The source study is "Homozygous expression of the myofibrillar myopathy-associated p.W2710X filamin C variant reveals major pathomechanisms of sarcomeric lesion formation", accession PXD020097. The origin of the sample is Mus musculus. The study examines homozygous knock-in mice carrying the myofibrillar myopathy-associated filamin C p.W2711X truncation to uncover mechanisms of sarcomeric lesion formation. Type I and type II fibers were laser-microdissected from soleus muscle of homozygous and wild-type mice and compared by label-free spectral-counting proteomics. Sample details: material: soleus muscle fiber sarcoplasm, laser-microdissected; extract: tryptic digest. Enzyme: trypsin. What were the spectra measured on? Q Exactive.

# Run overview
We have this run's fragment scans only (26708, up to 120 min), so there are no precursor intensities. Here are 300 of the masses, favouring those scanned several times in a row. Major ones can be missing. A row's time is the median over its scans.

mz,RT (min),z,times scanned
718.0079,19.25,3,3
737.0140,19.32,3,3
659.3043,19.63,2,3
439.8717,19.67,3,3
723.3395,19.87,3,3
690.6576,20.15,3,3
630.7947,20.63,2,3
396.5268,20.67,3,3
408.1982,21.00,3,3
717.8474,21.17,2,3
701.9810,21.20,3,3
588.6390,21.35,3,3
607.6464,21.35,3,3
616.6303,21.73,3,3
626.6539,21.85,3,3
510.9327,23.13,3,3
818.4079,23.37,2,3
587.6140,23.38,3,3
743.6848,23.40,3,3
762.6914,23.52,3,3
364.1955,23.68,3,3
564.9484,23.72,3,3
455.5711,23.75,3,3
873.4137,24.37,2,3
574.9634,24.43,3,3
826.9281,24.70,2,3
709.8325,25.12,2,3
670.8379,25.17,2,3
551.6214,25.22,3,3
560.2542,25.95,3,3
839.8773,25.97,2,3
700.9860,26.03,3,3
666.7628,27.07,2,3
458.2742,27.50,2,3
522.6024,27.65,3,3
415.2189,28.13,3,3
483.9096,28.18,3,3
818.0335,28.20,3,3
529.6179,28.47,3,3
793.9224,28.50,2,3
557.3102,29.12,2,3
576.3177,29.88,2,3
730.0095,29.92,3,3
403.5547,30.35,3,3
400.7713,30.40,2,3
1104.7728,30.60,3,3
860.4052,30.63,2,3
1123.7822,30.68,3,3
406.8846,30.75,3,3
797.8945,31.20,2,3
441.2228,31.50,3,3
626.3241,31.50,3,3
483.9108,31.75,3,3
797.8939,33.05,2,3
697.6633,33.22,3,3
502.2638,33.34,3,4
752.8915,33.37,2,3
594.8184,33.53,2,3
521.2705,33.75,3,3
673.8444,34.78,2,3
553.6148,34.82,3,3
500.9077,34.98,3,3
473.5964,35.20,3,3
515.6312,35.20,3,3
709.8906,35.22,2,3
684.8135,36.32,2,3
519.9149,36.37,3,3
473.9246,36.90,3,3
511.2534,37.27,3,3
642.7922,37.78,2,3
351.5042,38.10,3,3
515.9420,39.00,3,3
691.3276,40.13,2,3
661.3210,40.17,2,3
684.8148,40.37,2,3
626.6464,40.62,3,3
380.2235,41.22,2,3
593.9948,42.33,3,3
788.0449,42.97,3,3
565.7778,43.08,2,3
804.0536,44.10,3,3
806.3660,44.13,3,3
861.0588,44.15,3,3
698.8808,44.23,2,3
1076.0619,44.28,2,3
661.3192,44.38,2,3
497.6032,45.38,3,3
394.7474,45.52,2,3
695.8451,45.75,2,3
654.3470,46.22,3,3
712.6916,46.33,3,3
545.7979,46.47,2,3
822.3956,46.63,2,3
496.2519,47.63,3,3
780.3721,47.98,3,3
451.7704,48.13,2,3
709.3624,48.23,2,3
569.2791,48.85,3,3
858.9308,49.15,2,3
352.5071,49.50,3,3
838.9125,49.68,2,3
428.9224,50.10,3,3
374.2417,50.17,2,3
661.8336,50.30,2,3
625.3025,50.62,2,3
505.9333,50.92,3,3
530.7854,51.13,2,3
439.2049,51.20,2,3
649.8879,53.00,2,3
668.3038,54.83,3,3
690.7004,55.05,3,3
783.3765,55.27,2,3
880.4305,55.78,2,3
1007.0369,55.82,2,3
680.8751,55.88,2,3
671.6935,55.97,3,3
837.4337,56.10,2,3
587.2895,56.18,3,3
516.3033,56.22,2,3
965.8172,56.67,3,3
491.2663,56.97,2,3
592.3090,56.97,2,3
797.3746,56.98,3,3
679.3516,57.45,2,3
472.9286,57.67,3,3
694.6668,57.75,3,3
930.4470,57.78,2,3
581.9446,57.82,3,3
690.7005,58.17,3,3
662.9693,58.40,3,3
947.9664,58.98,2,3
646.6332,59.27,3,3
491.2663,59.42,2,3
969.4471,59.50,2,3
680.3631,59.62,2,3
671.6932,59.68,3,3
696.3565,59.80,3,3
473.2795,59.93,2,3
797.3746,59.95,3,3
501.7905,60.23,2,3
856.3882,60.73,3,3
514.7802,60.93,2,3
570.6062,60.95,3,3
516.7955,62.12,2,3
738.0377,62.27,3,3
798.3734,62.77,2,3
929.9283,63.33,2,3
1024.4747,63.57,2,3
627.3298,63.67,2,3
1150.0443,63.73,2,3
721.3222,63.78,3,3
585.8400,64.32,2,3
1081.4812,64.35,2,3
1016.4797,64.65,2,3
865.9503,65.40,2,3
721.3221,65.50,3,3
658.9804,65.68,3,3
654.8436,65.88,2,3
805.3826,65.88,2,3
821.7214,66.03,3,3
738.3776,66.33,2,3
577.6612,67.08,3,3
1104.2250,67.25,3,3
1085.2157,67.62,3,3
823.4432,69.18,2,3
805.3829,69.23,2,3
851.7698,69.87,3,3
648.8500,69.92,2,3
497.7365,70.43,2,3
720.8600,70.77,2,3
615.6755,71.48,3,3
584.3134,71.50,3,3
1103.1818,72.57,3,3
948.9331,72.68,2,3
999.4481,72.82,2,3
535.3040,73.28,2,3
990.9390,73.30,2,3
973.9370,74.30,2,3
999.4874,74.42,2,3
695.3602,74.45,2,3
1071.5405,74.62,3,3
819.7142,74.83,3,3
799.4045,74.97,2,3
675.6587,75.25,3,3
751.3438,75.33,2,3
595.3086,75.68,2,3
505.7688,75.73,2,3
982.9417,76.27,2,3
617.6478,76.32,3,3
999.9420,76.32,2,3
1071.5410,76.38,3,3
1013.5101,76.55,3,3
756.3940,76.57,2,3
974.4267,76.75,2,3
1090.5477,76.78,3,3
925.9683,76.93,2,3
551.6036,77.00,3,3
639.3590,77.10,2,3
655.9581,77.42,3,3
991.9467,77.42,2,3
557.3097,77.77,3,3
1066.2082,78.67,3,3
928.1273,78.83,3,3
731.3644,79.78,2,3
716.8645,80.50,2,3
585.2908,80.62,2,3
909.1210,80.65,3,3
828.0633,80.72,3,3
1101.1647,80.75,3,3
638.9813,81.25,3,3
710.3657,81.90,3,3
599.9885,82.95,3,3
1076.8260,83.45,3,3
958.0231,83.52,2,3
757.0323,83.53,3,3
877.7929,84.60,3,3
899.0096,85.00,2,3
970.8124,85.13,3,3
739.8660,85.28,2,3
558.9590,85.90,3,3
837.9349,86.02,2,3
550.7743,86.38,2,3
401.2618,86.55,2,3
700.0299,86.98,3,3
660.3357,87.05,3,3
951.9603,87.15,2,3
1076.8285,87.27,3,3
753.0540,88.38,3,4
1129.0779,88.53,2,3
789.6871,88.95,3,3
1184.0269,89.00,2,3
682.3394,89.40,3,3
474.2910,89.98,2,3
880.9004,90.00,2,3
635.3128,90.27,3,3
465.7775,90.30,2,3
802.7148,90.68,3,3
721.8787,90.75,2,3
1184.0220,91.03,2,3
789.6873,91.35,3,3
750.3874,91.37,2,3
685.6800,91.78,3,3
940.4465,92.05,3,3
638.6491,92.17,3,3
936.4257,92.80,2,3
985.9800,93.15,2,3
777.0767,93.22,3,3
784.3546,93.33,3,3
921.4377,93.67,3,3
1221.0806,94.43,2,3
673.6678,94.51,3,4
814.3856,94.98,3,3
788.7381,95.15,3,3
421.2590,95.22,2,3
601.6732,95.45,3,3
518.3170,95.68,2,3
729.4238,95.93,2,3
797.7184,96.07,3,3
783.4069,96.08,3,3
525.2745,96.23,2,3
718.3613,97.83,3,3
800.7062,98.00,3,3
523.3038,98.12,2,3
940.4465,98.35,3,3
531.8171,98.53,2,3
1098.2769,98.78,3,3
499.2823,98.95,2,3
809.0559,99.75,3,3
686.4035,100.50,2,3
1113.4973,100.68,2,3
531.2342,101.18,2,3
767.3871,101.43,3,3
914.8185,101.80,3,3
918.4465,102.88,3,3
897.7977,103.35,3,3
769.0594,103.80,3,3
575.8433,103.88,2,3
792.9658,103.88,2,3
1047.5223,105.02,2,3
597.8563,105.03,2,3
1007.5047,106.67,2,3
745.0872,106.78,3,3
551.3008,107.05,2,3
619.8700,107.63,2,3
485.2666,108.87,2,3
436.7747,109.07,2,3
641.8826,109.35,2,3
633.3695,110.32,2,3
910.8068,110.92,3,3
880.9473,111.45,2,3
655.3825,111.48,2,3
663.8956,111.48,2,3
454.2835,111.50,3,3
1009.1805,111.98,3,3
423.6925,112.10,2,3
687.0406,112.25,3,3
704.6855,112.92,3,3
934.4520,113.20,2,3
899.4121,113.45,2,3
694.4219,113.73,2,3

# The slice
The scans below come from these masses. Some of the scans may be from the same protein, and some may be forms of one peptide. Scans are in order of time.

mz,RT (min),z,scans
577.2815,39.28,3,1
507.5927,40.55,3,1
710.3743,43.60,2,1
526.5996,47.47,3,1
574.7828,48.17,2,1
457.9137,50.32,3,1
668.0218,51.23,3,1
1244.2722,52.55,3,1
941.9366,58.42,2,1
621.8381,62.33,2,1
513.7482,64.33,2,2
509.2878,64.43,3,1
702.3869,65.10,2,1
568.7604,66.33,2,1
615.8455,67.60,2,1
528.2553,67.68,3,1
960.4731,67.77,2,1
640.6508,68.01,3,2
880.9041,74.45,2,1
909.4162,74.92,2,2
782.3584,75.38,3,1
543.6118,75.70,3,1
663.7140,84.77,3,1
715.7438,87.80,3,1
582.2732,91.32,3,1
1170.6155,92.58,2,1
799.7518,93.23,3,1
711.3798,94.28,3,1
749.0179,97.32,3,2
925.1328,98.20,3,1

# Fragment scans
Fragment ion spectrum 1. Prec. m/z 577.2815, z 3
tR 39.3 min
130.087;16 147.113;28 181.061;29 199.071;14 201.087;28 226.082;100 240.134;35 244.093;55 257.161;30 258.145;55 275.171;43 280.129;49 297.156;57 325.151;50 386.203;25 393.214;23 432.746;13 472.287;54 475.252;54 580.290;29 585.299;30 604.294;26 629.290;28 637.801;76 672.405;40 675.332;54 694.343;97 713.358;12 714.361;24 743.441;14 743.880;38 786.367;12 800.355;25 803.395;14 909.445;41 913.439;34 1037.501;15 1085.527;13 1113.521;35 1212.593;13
Sequences that fit:
- ENVLDRAEQAEAEQK: 99%
From: Tropomyosin alpha-3 chain (Tpm3, P21107)
Peak assignments: y1-NH3 = 130.09, y1 = 147.11, int. AE = 201.09, b2-H2O = 226.08, b2 = 244.09, y2-H2O = 257.16, y2-NH3 = 258.15, y2 = 275.17, b3-H2O = 325.15, y3-H2O = 386.20, y4 = 475.25, y10++ = 580.29, y5 = 604.29, y11-NH3++ = 629.29, y11++ = 637.80, y6 = 675.33, y12++ = 694.34, y13++ = 743.88, y7-NH3 = 786.37, y7 = 803.40, b8-H2O = 909.45, b9-H2O = 1037.50

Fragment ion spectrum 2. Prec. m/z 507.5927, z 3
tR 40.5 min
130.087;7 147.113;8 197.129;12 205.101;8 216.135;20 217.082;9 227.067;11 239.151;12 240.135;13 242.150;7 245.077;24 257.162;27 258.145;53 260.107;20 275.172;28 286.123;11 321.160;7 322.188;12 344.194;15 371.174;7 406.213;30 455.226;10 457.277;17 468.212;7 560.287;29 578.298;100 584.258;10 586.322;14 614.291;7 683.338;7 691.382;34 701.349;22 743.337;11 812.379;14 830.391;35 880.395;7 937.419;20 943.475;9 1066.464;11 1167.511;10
Sequences that fit:
- SKQLEDELATMQK: 99%
From: Tropomyosin alpha-3 chain (Tpm3, P21107)
Peak assignments: y1-NH3 = 130.09, y1 = 147.11, b2 = 216.14, int. ED-CO = 217.08, int. ED-H2O = 227.07, int. QL = 242.15, int. ED = 245.08, y2-H2O = 257.16, y2-NH3 = 258.15, int. MQ = 260.11, y2 = 275.17, b3 = 344.19, y3 = 406.21, b4 = 457.28, y5-H2O = 560.29, y5 = 578.30, b5 = 586.32, b6-H2O = 683.34, y6 = 691.38, b6 = 701.35, b7-H2O = 812.38, b7 = 830.39, b8 = 943.48
Probably co-isolated: VSGLTEGHEYEFR, 3+, precursor 508.58. Ions: y2 = 322.19, y4 = 614.29, y5 = 743.34, y6 = 880.40, y7 = 937.42, y8 = 1066.46, y9 = 1167.51

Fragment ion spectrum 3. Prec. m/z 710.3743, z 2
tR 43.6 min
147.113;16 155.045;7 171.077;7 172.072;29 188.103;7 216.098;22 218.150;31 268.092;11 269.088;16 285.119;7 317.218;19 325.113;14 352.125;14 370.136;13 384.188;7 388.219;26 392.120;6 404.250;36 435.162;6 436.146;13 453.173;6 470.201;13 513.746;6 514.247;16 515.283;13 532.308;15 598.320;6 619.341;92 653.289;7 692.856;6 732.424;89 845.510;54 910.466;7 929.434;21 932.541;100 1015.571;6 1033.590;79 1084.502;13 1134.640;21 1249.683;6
Sequences that fit:
- GNNTTSLLSQSVAK: 99%
From: Cytochrome b-c1 complex subunit 2, mitochondrial (Uqcrc2, Q9DB77)
Peak assignments: y1 = 147.11, b2-NH3 = 155.05, b2 = 172.07, int. NT-CO = 188.10, int. NT = 216.10, y2 = 218.15, b3-NH3 = 269.09, y3 = 317.22, b4-NH3 = 370.14, y4 = 404.25, b5-H2O = 470.20, y5-NH3 = 515.28, y5 = 532.31, y6 = 619.34, y7 = 732.42, y8 = 845.51, y9 = 932.54, y10-H2O = 1015.57, y10 = 1033.59, y11 = 1134.64

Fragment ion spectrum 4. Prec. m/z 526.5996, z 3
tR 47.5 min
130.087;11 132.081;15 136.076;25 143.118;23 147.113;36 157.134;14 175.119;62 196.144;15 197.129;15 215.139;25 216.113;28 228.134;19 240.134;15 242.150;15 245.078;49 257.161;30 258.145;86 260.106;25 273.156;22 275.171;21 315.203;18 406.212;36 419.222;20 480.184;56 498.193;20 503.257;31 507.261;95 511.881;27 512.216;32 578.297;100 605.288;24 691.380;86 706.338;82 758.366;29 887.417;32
Compared with scan 2, this peptide measures about 57.02 Da heavier. Recurring here: that scan's y1, y2, y3, y5 and y6. Moved by the same mass: that scan's b2 to 273.16, b6 to 758.37, b7 to 887.42.
Sequences that fit:
- (+57.02)-SKQLEDELATMQK: 50%
- SK(+57.02)QLEDELATMQK: 15%
- something else: 35%
Same sequence; the site is what is uncertain.
From: Tropomyosin alpha-3 chain (Tpm3, P21107), if the peptide is right
Peak assignments under the best match: y1-NH3 = 130.09, y1 = 147.11, int. QL = 242.15, int. ED = 245.08, y2-H2O = 257.16, y2-NH3 = 258.15, int. MQ = 260.11, b2 = 273.16, y2 = 275.17, y3 = 406.21, y4 = 507.26, y5 = 578.30, y6 = 691.38, b6 = 758.37, b7 = 887.42

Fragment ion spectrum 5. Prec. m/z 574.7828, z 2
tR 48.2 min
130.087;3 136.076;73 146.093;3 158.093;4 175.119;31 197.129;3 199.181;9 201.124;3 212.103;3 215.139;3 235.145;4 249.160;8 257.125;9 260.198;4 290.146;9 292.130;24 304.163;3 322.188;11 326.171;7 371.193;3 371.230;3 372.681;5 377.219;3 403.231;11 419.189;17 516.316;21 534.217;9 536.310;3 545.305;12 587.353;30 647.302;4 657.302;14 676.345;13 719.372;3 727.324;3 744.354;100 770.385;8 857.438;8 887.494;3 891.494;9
Sequences that fit:
- AGYIPIDEDR: 99%
From: Beta-sarcoglycan (Sgcb, P82349)
Peak assignments: immonium Y = 136.08, y1-NH3 = 158.09, y1 = 175.12, y2 = 290.15, b3 = 292.13, int. PID = 326.17, y6++ = 372.68, y3 = 419.19, y4 = 534.22, y5 = 647.30, y6-NH3 = 727.32, y6 = 744.35, y7 = 857.44

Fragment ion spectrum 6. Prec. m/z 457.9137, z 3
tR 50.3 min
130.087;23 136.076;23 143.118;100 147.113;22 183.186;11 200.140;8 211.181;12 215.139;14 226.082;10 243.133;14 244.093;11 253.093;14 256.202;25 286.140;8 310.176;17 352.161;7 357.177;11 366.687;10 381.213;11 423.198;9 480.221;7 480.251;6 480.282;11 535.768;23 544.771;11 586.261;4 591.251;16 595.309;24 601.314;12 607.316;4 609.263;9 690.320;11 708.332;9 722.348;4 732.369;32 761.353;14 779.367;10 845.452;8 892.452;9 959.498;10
Sequences that fit:
- (+57.02)-IIENLHDVAYK: 90%
From: Cytochrome b-c1 complex subunit 2, mitochondrial (Uqcrc2, Q9DB77)
Peak assignments: y1-NH3 = 130.09, immonium Y = 136.08, a1 = 143.12, y1 = 147.11, int. IE-CO = 215.14, int. EN-H2O = 226.08, int. IE = 243.13, int. EN = 244.09, int. HD = 253.09, a2 = 256.20, int. DVA = 286.14, y2 = 310.18, int. HDV = 352.16, int. IEN = 357.18, y6++ = 366.69, y3 = 381.21, int. HDVA = 423.20, int. NLHD = 480.22, y8++ = 480.25, y4 = 480.28, y9-H2O++ = 535.77, y9++ = 544.77, y5 = 595.31, y10++ = 601.31, y6 = 732.37, y7 = 845.45, b7 = 892.45, y8 = 959.50

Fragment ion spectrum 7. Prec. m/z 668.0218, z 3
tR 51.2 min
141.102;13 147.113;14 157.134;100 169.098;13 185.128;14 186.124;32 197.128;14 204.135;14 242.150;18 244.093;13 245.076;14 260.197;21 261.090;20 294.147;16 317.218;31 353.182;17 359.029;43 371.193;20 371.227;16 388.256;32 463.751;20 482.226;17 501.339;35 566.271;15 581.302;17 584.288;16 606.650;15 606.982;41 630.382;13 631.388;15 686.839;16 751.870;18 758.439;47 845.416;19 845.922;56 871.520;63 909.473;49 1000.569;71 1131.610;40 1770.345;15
Sequences that fit:
- ALKDEEK(+57.02)MELQEIQLK: 20%
- ALKDE(+57.02)EKMELQEIQLK: 20%
- ALKDEE(+57.02)KMELQEIQLK: 20%
- ALKD(+57.02)EEKMELQEIQLK: 15%
- something else: 25%
Same sequence; the site is what is uncertain.
From: Tropomyosin alpha-3 chain (Tpm3, P21107), if the peptide is right
Peak assignments under the best match: y1 = 147.11, a2 = 157.13, b2 = 185.13, int. LQ = 242.15, int. DE = 245.08, y2 = 260.20, int. ME = 261.09, int. ELQ-H2O = 353.18, int. ELQ = 371.19, y3-NH3 = 371.23, y3 = 388.26, y4 = 501.34, b9++ = 566.27, y14+++ = 606.65, y5 = 630.38, b11++ = 686.84, y6 = 758.44, y13++ = 845.42, y7 = 871.52, y14++ = 909.47, y8 = 1000.57, y9 = 1131.61

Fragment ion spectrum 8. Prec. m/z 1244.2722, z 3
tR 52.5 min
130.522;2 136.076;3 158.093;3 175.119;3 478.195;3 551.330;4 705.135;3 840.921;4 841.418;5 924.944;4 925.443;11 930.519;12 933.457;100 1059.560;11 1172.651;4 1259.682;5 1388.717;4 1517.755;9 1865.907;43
Sequences that fit:
- GQAVEVSYTGELGTRMWVSSRSAGEVTTYENLPR: 60%
- something else: 40%
From: RIKEN cDNA 4933427D14 gene (4933427D14Rik, A0A0N4SUT6), if the peptide is right
Peak assignments: immonium Y = 136.08, a2 = 158.09, y1 = 175.12, b17-NH3++ = 924.94, b17++ = 933.46, b17 = 1865.91

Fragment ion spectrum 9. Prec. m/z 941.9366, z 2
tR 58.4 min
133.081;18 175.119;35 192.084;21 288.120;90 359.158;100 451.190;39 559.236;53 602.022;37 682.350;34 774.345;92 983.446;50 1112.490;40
Sequences that fit:
- (+57.02)-TEAAEIVEGEDSAYSVR: 35%
- something else: 65%
From: Filamin-C (Flnc, Q8VHX6), if the peptide is right
Peak assignments: y1 = 175.12, b2 = 288.12, b3 = 359.16, b5 = 559.24, y6 = 682.35, y9 = 983.45, y10 = 1112.49

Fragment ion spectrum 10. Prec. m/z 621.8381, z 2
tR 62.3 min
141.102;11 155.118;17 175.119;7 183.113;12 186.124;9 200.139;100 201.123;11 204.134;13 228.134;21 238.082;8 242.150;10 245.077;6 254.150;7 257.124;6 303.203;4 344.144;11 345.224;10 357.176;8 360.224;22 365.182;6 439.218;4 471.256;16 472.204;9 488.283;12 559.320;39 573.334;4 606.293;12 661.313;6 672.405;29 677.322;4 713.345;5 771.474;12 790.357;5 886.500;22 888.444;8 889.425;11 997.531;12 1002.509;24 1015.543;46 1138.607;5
Sequences that fit:
- NIEDVIAQGVGK: 99%
From: Large ribosomal subunit protein P2 (Rplp2, P99027)
Peak assignments: y2-H2O = 186.12, a2 = 200.14, y2 = 204.13, b2 = 228.13, int. ED = 245.08, int. AQG = 257.12, y3 = 303.20, int. EDV = 344.14, b3 = 357.18, y4 = 360.22, y5-NH3 = 471.26, b4 = 472.20, y5 = 488.28, y6 = 559.32, y7 = 672.41, y8 = 771.47, y9 = 886.50, y10-H2O = 997.53, y10 = 1015.54

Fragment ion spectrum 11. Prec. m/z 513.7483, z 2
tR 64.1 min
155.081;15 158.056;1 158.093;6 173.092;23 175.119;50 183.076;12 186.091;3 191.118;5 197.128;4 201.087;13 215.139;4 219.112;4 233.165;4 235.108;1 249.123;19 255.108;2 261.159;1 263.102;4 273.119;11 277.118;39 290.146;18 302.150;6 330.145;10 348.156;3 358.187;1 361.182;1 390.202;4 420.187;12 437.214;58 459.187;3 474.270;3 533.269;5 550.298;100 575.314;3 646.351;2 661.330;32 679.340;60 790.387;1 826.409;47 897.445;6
Sequences that fit:
- EAFELFDR: 99%
From: Myosin light chain 6B (Myl6b, Q8CI43)
Peak assignments: y1-NH3 = 158.09, a2 = 173.09, y1 = 175.12, b2-H2O = 183.08, int. AF-CO = 191.12, b2 = 201.09, int. AF = 219.11, int. LF-CO = 233.17, int. FD-CO = 235.11, int. FE-CO = 249.12, int. LF = 261.16, int. FD = 263.10, y2-NH3 = 273.12, int. FE = 277.12, y2 = 290.15, b3-H2O = 330.15, b3 = 348.16, int. FEL = 390.20, y3-NH3 = 420.19, y3 = 437.21, b4-H2O = 459.19, y4-NH3 = 533.27, y4 = 550.30, y5-H2O = 661.33, y5 = 679.34, y6 = 826.41, y7 = 897.45

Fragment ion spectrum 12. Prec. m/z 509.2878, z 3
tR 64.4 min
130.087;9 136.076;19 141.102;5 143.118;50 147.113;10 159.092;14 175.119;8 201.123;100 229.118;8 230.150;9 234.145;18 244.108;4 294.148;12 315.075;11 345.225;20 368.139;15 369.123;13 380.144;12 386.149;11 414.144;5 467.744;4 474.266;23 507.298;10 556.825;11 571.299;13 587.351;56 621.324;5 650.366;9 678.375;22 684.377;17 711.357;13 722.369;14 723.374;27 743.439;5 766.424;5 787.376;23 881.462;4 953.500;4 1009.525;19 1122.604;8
Sequences that fit:
- (+57.02)-LGWVRPDLGQLSK: 70%
- something else: 30%
From: NADH dehydrogenase [ubiquinone] 1 alpha subcomplex subunit 8 (Ndufa8, Q9DCJ5), if the peptide is right
Peak assignments: y1-NH3 = 130.09, a1 = 143.12, y1 = 147.11, immonium W = 159.09, y2 = 234.15, y10++ = 556.83, y12++ = 678.38, b7 = 881.46

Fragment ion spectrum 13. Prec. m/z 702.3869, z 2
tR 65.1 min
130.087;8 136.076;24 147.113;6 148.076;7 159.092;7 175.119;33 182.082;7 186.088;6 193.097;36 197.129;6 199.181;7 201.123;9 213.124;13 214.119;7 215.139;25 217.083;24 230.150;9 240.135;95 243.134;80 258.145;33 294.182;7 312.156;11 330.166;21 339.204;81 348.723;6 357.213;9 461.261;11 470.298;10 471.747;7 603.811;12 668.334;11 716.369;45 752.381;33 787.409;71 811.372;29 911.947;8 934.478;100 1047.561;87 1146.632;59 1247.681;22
Sequences that fit:
- (+57.02)-VTVLFAGQNIER: 80%
- something else: 20%
From: Filamin-C (Flnc, Q8VHX6), if the peptide is right
Peak assignments: y1 = 175.12, int. GQ = 186.09, int. TV = 201.12, int. IE-CO = 215.14, a2 = 230.15, b2-H2O = 240.14, int. IE = 243.13, b2 = 258.15, b3-H2O = 339.20, b3 = 357.21, b4 = 470.30, y6 = 716.37, y7 = 787.41, y8 = 934.48, y9 = 1047.56, y10 = 1146.63, y11 = 1247.68

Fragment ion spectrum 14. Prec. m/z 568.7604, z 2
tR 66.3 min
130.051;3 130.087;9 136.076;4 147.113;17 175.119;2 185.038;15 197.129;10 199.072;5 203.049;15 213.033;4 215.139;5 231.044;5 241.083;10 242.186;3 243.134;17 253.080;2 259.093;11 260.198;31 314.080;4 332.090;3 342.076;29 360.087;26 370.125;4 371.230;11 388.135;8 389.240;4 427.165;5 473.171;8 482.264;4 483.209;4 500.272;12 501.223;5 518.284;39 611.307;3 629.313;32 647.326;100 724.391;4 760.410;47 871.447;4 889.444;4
Sequences that fit:
- C(+57.02)SELEEELK: 99%
From: Tropomyosin alpha-3 chain (Tpm3, P21107)
Peak assignments: y1-NH3 = 130.09, y1 = 147.11, int. EL-CO = 215.14, int. EE-H2O = 241.08, y2-H2O = 242.19, int. EL = 243.13, int. EE = 259.09, y2 = 260.20, int. EEE-H2O = 370.13, y3-H2O = 371.23, int. EEE = 388.14, y3 = 389.24, y4-H2O = 500.27, int. ELEE = 501.22, y4 = 518.28, y5-H2O = 629.31, y5 = 647.33, y6 = 760.41, y7-H2O = 871.45

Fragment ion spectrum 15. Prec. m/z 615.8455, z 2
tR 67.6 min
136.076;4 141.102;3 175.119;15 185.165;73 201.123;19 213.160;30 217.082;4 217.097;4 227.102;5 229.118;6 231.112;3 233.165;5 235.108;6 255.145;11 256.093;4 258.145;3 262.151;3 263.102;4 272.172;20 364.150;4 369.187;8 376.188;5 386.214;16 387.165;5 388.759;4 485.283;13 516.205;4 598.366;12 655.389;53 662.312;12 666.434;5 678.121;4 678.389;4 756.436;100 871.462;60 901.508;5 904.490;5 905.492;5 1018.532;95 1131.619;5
Sequences that fit:
- VLFDTGLVNPR: 99%
From: Nidogen-1 (Nid1, P10493)
Peak assignments: y1 = 175.12, a2 = 185.17, b2 = 213.16, int. DT = 217.08, int. FD-CO = 235.11, y2-NH3 = 255.15, int. FD = 263.10, y2 = 272.17, int. FDT = 364.15, y3-NH3 = 369.19, int. LFD = 376.19, y3 = 386.21, y4 = 485.28, y5 = 598.37, y6 = 655.39, y7 = 756.44, y8 = 871.46, y9 = 1018.53, y10 = 1131.62

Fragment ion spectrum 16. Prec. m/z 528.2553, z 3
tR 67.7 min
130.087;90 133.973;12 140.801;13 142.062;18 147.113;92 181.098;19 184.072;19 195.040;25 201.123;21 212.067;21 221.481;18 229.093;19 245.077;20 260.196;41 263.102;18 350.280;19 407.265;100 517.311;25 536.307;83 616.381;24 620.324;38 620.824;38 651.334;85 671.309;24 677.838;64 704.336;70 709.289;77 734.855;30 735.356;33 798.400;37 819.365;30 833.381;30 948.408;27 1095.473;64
Sequences that fit:
- NNDGRIDFDEFLK: 99%
From: Troponin C, skeletal muscle (Tnnc2, P20801)
Peak assignments: y1-NH3 = 130.09, y1 = 147.11, b2-NH3 = 212.07, b2 = 229.09, int. DE = 245.08, y2 = 260.20, int. DF = 263.10, y3 = 407.27, y4 = 536.31, y10++ = 620.32, y10++ isotope = 620.82, y5 = 651.33, y11++ = 677.84, y12++ = 734.86, y12++ isotope = 735.36, y6 = 798.40

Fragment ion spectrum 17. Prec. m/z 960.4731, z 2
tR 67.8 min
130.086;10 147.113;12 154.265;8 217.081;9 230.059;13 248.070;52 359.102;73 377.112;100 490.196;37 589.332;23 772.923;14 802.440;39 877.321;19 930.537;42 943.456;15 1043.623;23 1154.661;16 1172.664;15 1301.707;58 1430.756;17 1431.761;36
Compared with scan 14, this peptide measures about 783.43 Da heavier. The peaks in common include scan 14's y1. Moved by the same mass: scan 14's y2 to 1043.62 (y9 here), y3 to 1172.66 (y10 here), y4 to 1301.71 (y11 here), y5 to 1430.76 (y12 here).
Sequences that fit:
- C(+57.02)SELEEELKNVTNNLK: 99%
From: Tropomyosin alpha-3 chain (Tpm3, P21107)
Peak assignments: y1-NH3 = 130.09, y1 = 147.11, int. SE = 217.08, b2-H2O = 230.06, b2 = 248.07, b3-H2O = 359.10, b3 = 377.11, b4 = 490.20, y5 = 589.33, y7 = 802.44, b7 = 877.32, y8 = 930.54, y9 = 1043.62, y10-H2O = 1154.66, y10 = 1172.66, y11 = 1301.71, y12 = 1430.76

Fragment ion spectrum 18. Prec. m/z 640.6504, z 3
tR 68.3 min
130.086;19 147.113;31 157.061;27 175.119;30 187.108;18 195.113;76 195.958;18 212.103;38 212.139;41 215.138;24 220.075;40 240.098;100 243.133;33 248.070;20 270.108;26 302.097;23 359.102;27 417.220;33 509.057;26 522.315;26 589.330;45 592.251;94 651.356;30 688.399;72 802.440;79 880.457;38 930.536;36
The same neutral mass as scan 17, in a different charge state. Shared peaks include scan 17's b2, y1, y5, y7 and y8.
Sequences that fit:
- C(+57.02)SELEEELKNVTNNLK: 99%
From: Tropomyosin alpha-3 chain (Tpm3, P21107)
Peak assignments: y1-NH3 = 130.09, y1 = 147.11, int. EL-CO = 215.14, a2 = 220.08, int. EL = 243.13, b2 = 248.07, b3-H2O = 359.10, y9++ = 522.32, y5 = 589.33, y11++ = 651.36, y6 = 688.40, y7 = 802.44, y15++ = 880.46, y8 = 930.54

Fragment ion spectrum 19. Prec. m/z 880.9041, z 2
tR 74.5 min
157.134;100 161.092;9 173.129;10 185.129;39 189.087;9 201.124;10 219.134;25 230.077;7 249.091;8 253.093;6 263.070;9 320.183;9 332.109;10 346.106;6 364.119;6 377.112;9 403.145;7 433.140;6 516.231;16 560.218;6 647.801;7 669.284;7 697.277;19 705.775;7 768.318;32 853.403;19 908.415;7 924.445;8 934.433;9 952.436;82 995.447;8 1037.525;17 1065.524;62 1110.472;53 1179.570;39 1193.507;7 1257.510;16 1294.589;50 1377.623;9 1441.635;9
Sequences that fit:
- AISDELDHALNDM(+15.99)TSI: 99%
From: Tropomyosin alpha-3 chain (Tpm3, P21107)
Peak assignments: a2 = 157.13, int. TS-CO = 161.09, b2 = 185.13, int. TS = 189.09, y2-H2O = 201.12, y2 = 219.13, int. ND = 230.08, int. M(+15.99)T = 249.09, int. DH = 253.09, int. DM(+15.99) = 263.07, y3 = 320.18, int. SDE = 332.11, int. DM(+15.99)T-H2O = 346.11, int. DM(+15.99)T = 364.12, int. NDM(+15.99) = 377.11, b5 = 516.23, b12++ = 647.80, a9 = 924.45, b9-H2O = 934.43, b9 = 952.44, a10 = 1037.53, b10 = 1065.52, b11 = 1179.57, b12 = 1294.59, b13-CH4SO = 1377.62, b13 = 1441.64

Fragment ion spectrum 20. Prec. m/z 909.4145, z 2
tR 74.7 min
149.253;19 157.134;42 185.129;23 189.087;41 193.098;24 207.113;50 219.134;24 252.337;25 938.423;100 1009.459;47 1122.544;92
Sequences that fit:
- AISDELDH(+57.02)ALNDM(+15.99)TSI: 25%
- AISDE(+57.02)LDHALNDM(+15.99)TSI: 5%
- something else: 70%
Same sequence; the site is what is uncertain.
From: Tropomyosin alpha-3 chain (Tpm3, P21107), if the peptide is right
Peak assignments under the best match: a2 = 157.13, b2 = 185.13, int. TS = 189.09, y2 = 219.13, b8 = 938.42, b9 = 1009.46, b10 = 1122.54

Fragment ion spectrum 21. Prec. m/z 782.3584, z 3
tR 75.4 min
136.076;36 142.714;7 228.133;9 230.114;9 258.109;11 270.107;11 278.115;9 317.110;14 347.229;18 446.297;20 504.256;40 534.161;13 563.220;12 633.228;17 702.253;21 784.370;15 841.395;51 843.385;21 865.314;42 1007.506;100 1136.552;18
Sequences that fit:
- (+57.02)-DGSC(+57.02)GVSYVVQEPGDYEVSIK: 40%
- something else: 60%
From: Filamin-C (Flnc, Q8VHX6), if the peptide is right
Peak assignments: immonium Y = 136.08, int. VQ = 228.13, int. QE-CO = 230.11, int. QE = 258.11, int. PGD = 270.11, b3 = 317.11, y3 = 347.23, y4 = 446.30, y9++ = 504.26, b5 = 534.16, b6 = 633.23, b7-H2O = 702.25, b8-H2O = 865.31, y9 = 1007.51, y10 = 1136.55

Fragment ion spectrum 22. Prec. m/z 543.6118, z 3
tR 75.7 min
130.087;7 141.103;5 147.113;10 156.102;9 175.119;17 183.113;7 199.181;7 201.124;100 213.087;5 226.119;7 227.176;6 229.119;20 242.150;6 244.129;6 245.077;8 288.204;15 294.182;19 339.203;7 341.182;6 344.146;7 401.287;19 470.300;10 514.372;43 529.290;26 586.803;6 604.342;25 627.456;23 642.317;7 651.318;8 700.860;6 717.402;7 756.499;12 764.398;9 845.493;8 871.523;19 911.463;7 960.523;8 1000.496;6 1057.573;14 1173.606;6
Sequences that fit:
- DIVEDPDKFYIFK: 99%
From: Sarcalumenin (Srl, Q7TQ48)
Peak assignments: y1-NH3 = 130.09, y1 = 147.11, a2 = 201.12, int. DP = 213.09, b2 = 229.12, int. DK = 244.13, int. ED = 245.08, y2 = 294.18, int. PDK = 341.18, int. VED = 344.15, y8++ = 529.29, y9++ = 586.80, y10-H2O++ = 642.32, int. PDKFY = 651.32, y11++ = 700.86, y5 = 717.40, int. PDKFYI = 764.40, y6 = 845.49, y7 = 960.52, y8 = 1057.57

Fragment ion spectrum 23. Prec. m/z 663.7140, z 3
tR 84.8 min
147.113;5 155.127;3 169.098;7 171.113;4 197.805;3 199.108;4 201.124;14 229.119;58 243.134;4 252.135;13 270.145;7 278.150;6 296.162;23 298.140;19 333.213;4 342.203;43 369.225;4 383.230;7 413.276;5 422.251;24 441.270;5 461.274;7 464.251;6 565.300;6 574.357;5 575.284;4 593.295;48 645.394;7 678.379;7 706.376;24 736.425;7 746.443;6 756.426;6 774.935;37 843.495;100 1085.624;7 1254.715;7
Sequences that fit:
- VELVPPTPAEIPTAIQSVK: 99%
From: ATP synthase F(0) complex subunit g, mitochondrial (Atp5mg, Q9CPQ8)
Peak assignments: y1 = 147.11, int. PA = 169.10, int. PT-CO = 171.11, int. PT = 199.11, a2 = 201.12, b2 = 229.12, int. EL = 243.13, int. TPA-H2O = 252.14, int. TPA = 270.15, int. PPT-H2O = 278.15, int. PPT = 296.16, int. PAE = 298.14, y3 = 333.21, b3 = 342.20, int. IPTA = 383.23, a4 = 413.28, y8++ = 422.25, b4 = 441.27, y4 = 461.27, int. PPTPA = 464.25, y5 = 574.36, int. PPTPAE = 593.30, y6 = 645.39, b7 = 736.43, y7 = 746.44, y15++ = 774.94, y8 = 843.50, y10 = 1085.62

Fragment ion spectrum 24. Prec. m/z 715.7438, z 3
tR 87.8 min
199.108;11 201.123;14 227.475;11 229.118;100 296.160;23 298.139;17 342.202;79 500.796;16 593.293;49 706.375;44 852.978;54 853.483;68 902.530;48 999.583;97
Sequences that fit:
- VELVPPTPAEIPTAIQSVK(+27.99)K: 20%
- VELVPPTPAEIPT(+27.99)AIQSVKK: 10%
- VELVPPTPAEIPTAIQS(+27.99)VKK: 10%
- something else: 60%
Same sequence; the site is what is uncertain.
From: ATP synthase F(0) complex subunit g, mitochondrial (Atp5mg, Q9CPQ8), if the peptide is right
Peak assignments under the best match: int. PT = 199.11, a2 = 201.12, b2 = 229.12, int. PPT = 296.16, int. PAE = 298.14, b3 = 342.20, int. PPTPAE = 593.29, y16++ = 852.98, y16++ isotope = 853.48, y8 = 902.53, y9 = 999.58

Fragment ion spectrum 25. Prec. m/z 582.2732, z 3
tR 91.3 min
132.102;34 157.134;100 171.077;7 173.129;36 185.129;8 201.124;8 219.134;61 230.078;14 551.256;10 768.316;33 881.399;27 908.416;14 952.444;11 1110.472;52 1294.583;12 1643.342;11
Relative to scan 19, this peptide measures about 16.00 Da lighter. The peaks in common include scan 19's b2, b9, b12 and y2.
Sequences that fit:
- AISDELDHALNDMTSI: 90%
From: Tropomyosin alpha-3 chain (Tpm3, P21107)
Peak assignments: y1 = 132.10, a2 = 157.13, b2 = 185.13, y2-H2O = 201.12, y2 = 219.13, int. ND = 230.08, b8 = 881.40, b9 = 952.44, b12 = 1294.58

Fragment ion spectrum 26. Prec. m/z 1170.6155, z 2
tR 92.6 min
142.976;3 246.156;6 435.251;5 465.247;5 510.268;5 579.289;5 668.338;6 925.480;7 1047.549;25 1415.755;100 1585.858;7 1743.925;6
Sequences that fit:
- ASGPGLNASGIPASLPVEFTIDAR: 90%
From: Filamin-C (Flnc, Q8VHX6)
Peak assignments: y2 = 246.16, b6-H2O = 465.25, b7-H2O = 579.29, b8 = 668.34, b11 = 925.48, y9 = 1047.55, y13 = 1415.76, y15 = 1585.86, y17 = 1743.93

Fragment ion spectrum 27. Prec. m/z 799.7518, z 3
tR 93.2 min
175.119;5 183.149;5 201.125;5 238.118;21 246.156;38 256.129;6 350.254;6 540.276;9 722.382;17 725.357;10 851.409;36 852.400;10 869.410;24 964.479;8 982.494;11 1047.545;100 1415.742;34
Sequences that fit:
- (+57.02)-ASGPGLNASGIPASLPVEFTIDAR: 35%
- something else: 65%
From: Filamin-C (Flnc, Q8VHX6), if the peptide is right
Peak assignments: y1 = 175.12, int. SL = 201.13, int. PAS-H2O = 238.12, y2 = 246.16, int. PAS = 256.13, b6 = 540.28, y6 = 722.38, b8 = 725.36, b10 = 869.41, b11-H2O = 964.48, b11 = 982.49, y9 = 1047.55, y13 = 1415.74

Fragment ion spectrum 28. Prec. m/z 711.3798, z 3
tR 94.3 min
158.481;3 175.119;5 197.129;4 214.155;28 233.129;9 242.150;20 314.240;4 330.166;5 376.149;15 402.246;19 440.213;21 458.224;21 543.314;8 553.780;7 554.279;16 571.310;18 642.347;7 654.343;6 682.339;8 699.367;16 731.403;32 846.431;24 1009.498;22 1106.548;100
Sequences that fit:
- (+57.02)-ALSEIAGITLPYDTLDQVR: 75%
- something else: 25%
From: NADH-ubiquinone oxidoreductase 75 kDa subunit, mitochondrial (Ndufs1, Q91VD9), if the peptide is right
Peak assignments: y1 = 175.12, a2 = 214.16, b2 = 242.15, int. LSE = 330.17, int. PYD = 376.15, y3 = 402.25, b4-H2O = 440.21, b4 = 458.22, a5 = 543.31, y9++ = 553.78, b5 = 571.31, b6 = 642.35, b7 = 699.37, y6 = 731.40, y7 = 846.43, y8 = 1009.50, y9 = 1106.55

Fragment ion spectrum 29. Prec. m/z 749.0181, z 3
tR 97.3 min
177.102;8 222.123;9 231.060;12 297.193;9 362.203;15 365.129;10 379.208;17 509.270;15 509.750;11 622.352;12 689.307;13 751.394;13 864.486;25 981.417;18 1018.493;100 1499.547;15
Sequences that fit:
- (+57.02)-FC(+57.02)PAGVYEFVPLEQGDGFR: 40%
- something else: 60%
From: Electron transfer flavoprotein-ubiquinone oxidoreductase, mitochondrial (Etfdh, Q921G7), if the peptide is right
Peak assignments: a1 = 177.10, b2 = 365.13, y3 = 379.21, y9++ = 509.75, b6 = 689.31, b8 = 981.42, y9 = 1018.49

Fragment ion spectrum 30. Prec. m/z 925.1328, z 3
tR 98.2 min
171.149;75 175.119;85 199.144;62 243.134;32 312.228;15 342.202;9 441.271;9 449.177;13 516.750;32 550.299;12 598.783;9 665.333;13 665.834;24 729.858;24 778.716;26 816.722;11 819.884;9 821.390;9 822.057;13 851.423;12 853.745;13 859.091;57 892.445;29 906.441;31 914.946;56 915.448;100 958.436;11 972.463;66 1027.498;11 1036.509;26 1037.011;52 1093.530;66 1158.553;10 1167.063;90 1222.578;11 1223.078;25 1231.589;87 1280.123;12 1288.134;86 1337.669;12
Sequences that fit:
- VVIEFNKDQLEEFREAFELFDR: 99%
From: Myosin light chain 6B (Myl6b, Q8CI43)
Peak assignments: a2 = 171.15, y1 = 175.12, b2 = 199.14, int. IE = 243.13, b3 = 312.23, int. VIE = 342.20, b4 = 441.27, y4 = 550.30, y10++ = 665.33, y11++ = 729.86, y19+++ = 821.39, y20+++ = 859.09, y14-NH3++ = 906.44, y14++ = 914.95, y14++ isotope = 915.45, y15++ = 972.46, y16-H2O++ = 1027.50, y16++ = 1036.51, y16++ isotope = 1037.01, y17++ = 1093.53, y18-NH3++ = 1158.55, y18++ = 1167.06, y19-H2O++ = 1222.58, y19-NH3++ = 1223.08, y19++ = 1231.59, y20++ = 1288.13, y21++ = 1337.67

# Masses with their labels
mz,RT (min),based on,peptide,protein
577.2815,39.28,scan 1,ENVLDRAEQAEAEQK,Tpm3
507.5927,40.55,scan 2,SKQLEDELATMQK,Tpm3
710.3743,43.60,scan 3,GNNTTSLLSQSVAK,Uqcrc2
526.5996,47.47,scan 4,(+57.02)-SKQLEDELATMQK (uncertain),"Tpm3, if the peptide is right"
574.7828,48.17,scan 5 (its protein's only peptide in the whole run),AGYIPIDEDR,Sgcb (rests on one peptide)
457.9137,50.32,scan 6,(+57.02)-IIENLHDVAYK,Uqcrc2
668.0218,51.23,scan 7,ALKDEEK(+57.02)MELQEIQLK (only a guess),"Tpm3, if the peptide is right"
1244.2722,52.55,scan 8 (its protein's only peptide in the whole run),GQAVEVSYTGELGTRMWVSSRSAGEVTTYENLPR (uncertain),"RIKEN cDNA 4933427D14 gene (A0A0N4SUT6), if the peptide is right (rests on one peptide)"
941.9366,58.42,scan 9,(+57.02)-TEAAEIVEGEDSAYSVR (only a guess),"Flnc, if the peptide is right"
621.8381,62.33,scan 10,NIEDVIAQGVGK,Rplp2
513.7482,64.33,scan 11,EAFELFDR,Myl6b
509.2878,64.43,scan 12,(+57.02)-LGWVRPDLGQLSK (uncertain),"Ndufa8, if the peptide is right"
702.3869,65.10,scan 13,(+57.02)-VTVLFAGQNIER (uncertain),"Flnc, if the peptide is right"
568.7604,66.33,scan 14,C(+57.02)SELEEELK,Tpm3
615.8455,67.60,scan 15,VLFDTGLVNPR,Nid1
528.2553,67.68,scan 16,NNDGRIDFDEFLK,Tnnc2
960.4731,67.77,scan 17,C(+57.02)SELEEELKNVTNNLK,Tpm3
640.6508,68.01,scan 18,C(+57.02)SELEEELKNVTNNLK,Tpm3
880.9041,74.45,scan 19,AISDELDHALNDM(+15.99)TSI,Tpm3
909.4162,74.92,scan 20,AISDELDH(+57.02)ALNDM(+15.99)TSI (only a guess),"Tpm3, if the peptide is right"
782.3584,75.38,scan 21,(+57.02)-DGSC(+57.02)GVSYVVQEPGDYEVSIK (only a guess),"Flnc, if the peptide is right"
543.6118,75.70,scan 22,DIVEDPDKFYIFK,Srl
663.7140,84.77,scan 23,VELVPPTPAEIPTAIQSVK,Atp5mg
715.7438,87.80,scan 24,VELVPPTPAEIPTAIQSVK(+27.99)K (only a guess),"Atp5mg, if the peptide is right"
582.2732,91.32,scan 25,AISDELDHALNDMTSI,Tpm3
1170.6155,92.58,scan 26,ASGPGLNASGIPASLPVEFTIDAR,Flnc
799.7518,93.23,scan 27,(+57.02)-ASGPGLNASGIPASLPVEFTIDAR (only a guess),"Flnc, if the peptide is right"
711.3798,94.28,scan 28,(+57.02)-ALSEIAGITLPYDTLDQVR (uncertain),"Ndufs1, if the peptide is right"
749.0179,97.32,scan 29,(+57.02)-FC(+57.02)PAGVYEFVPLEQGDGFR (only a guess),"Etfdh, if the peptide is right"
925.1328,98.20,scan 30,VVIEFNKDQLEEFREAFELFDR,Myl6b

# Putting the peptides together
- Scans 1, 2, 14, 17, 18, 19 and 25: 5 peptides of Tropomyosin alpha-3 chain (Tpm3, P21107). These scans cover residues 17-31, 37-49, 191-206 and 270-285 of its 285 residues. Scans 4, 7 and 20 may belong here too.
- Scans 3 and 6: 2 peptides of Cytochrome b-c1 complex subunit 2, mitochondrial (Uqcrc2, Q9DB77). These scans cover residues 173-183 and 302-315 of its 453 residues.
- Scans 11 and 30: 2 peptides of Myosin light chain 6B (Myl6b, Q8CI43). These scans cover residues 56-77 of its 207 residues.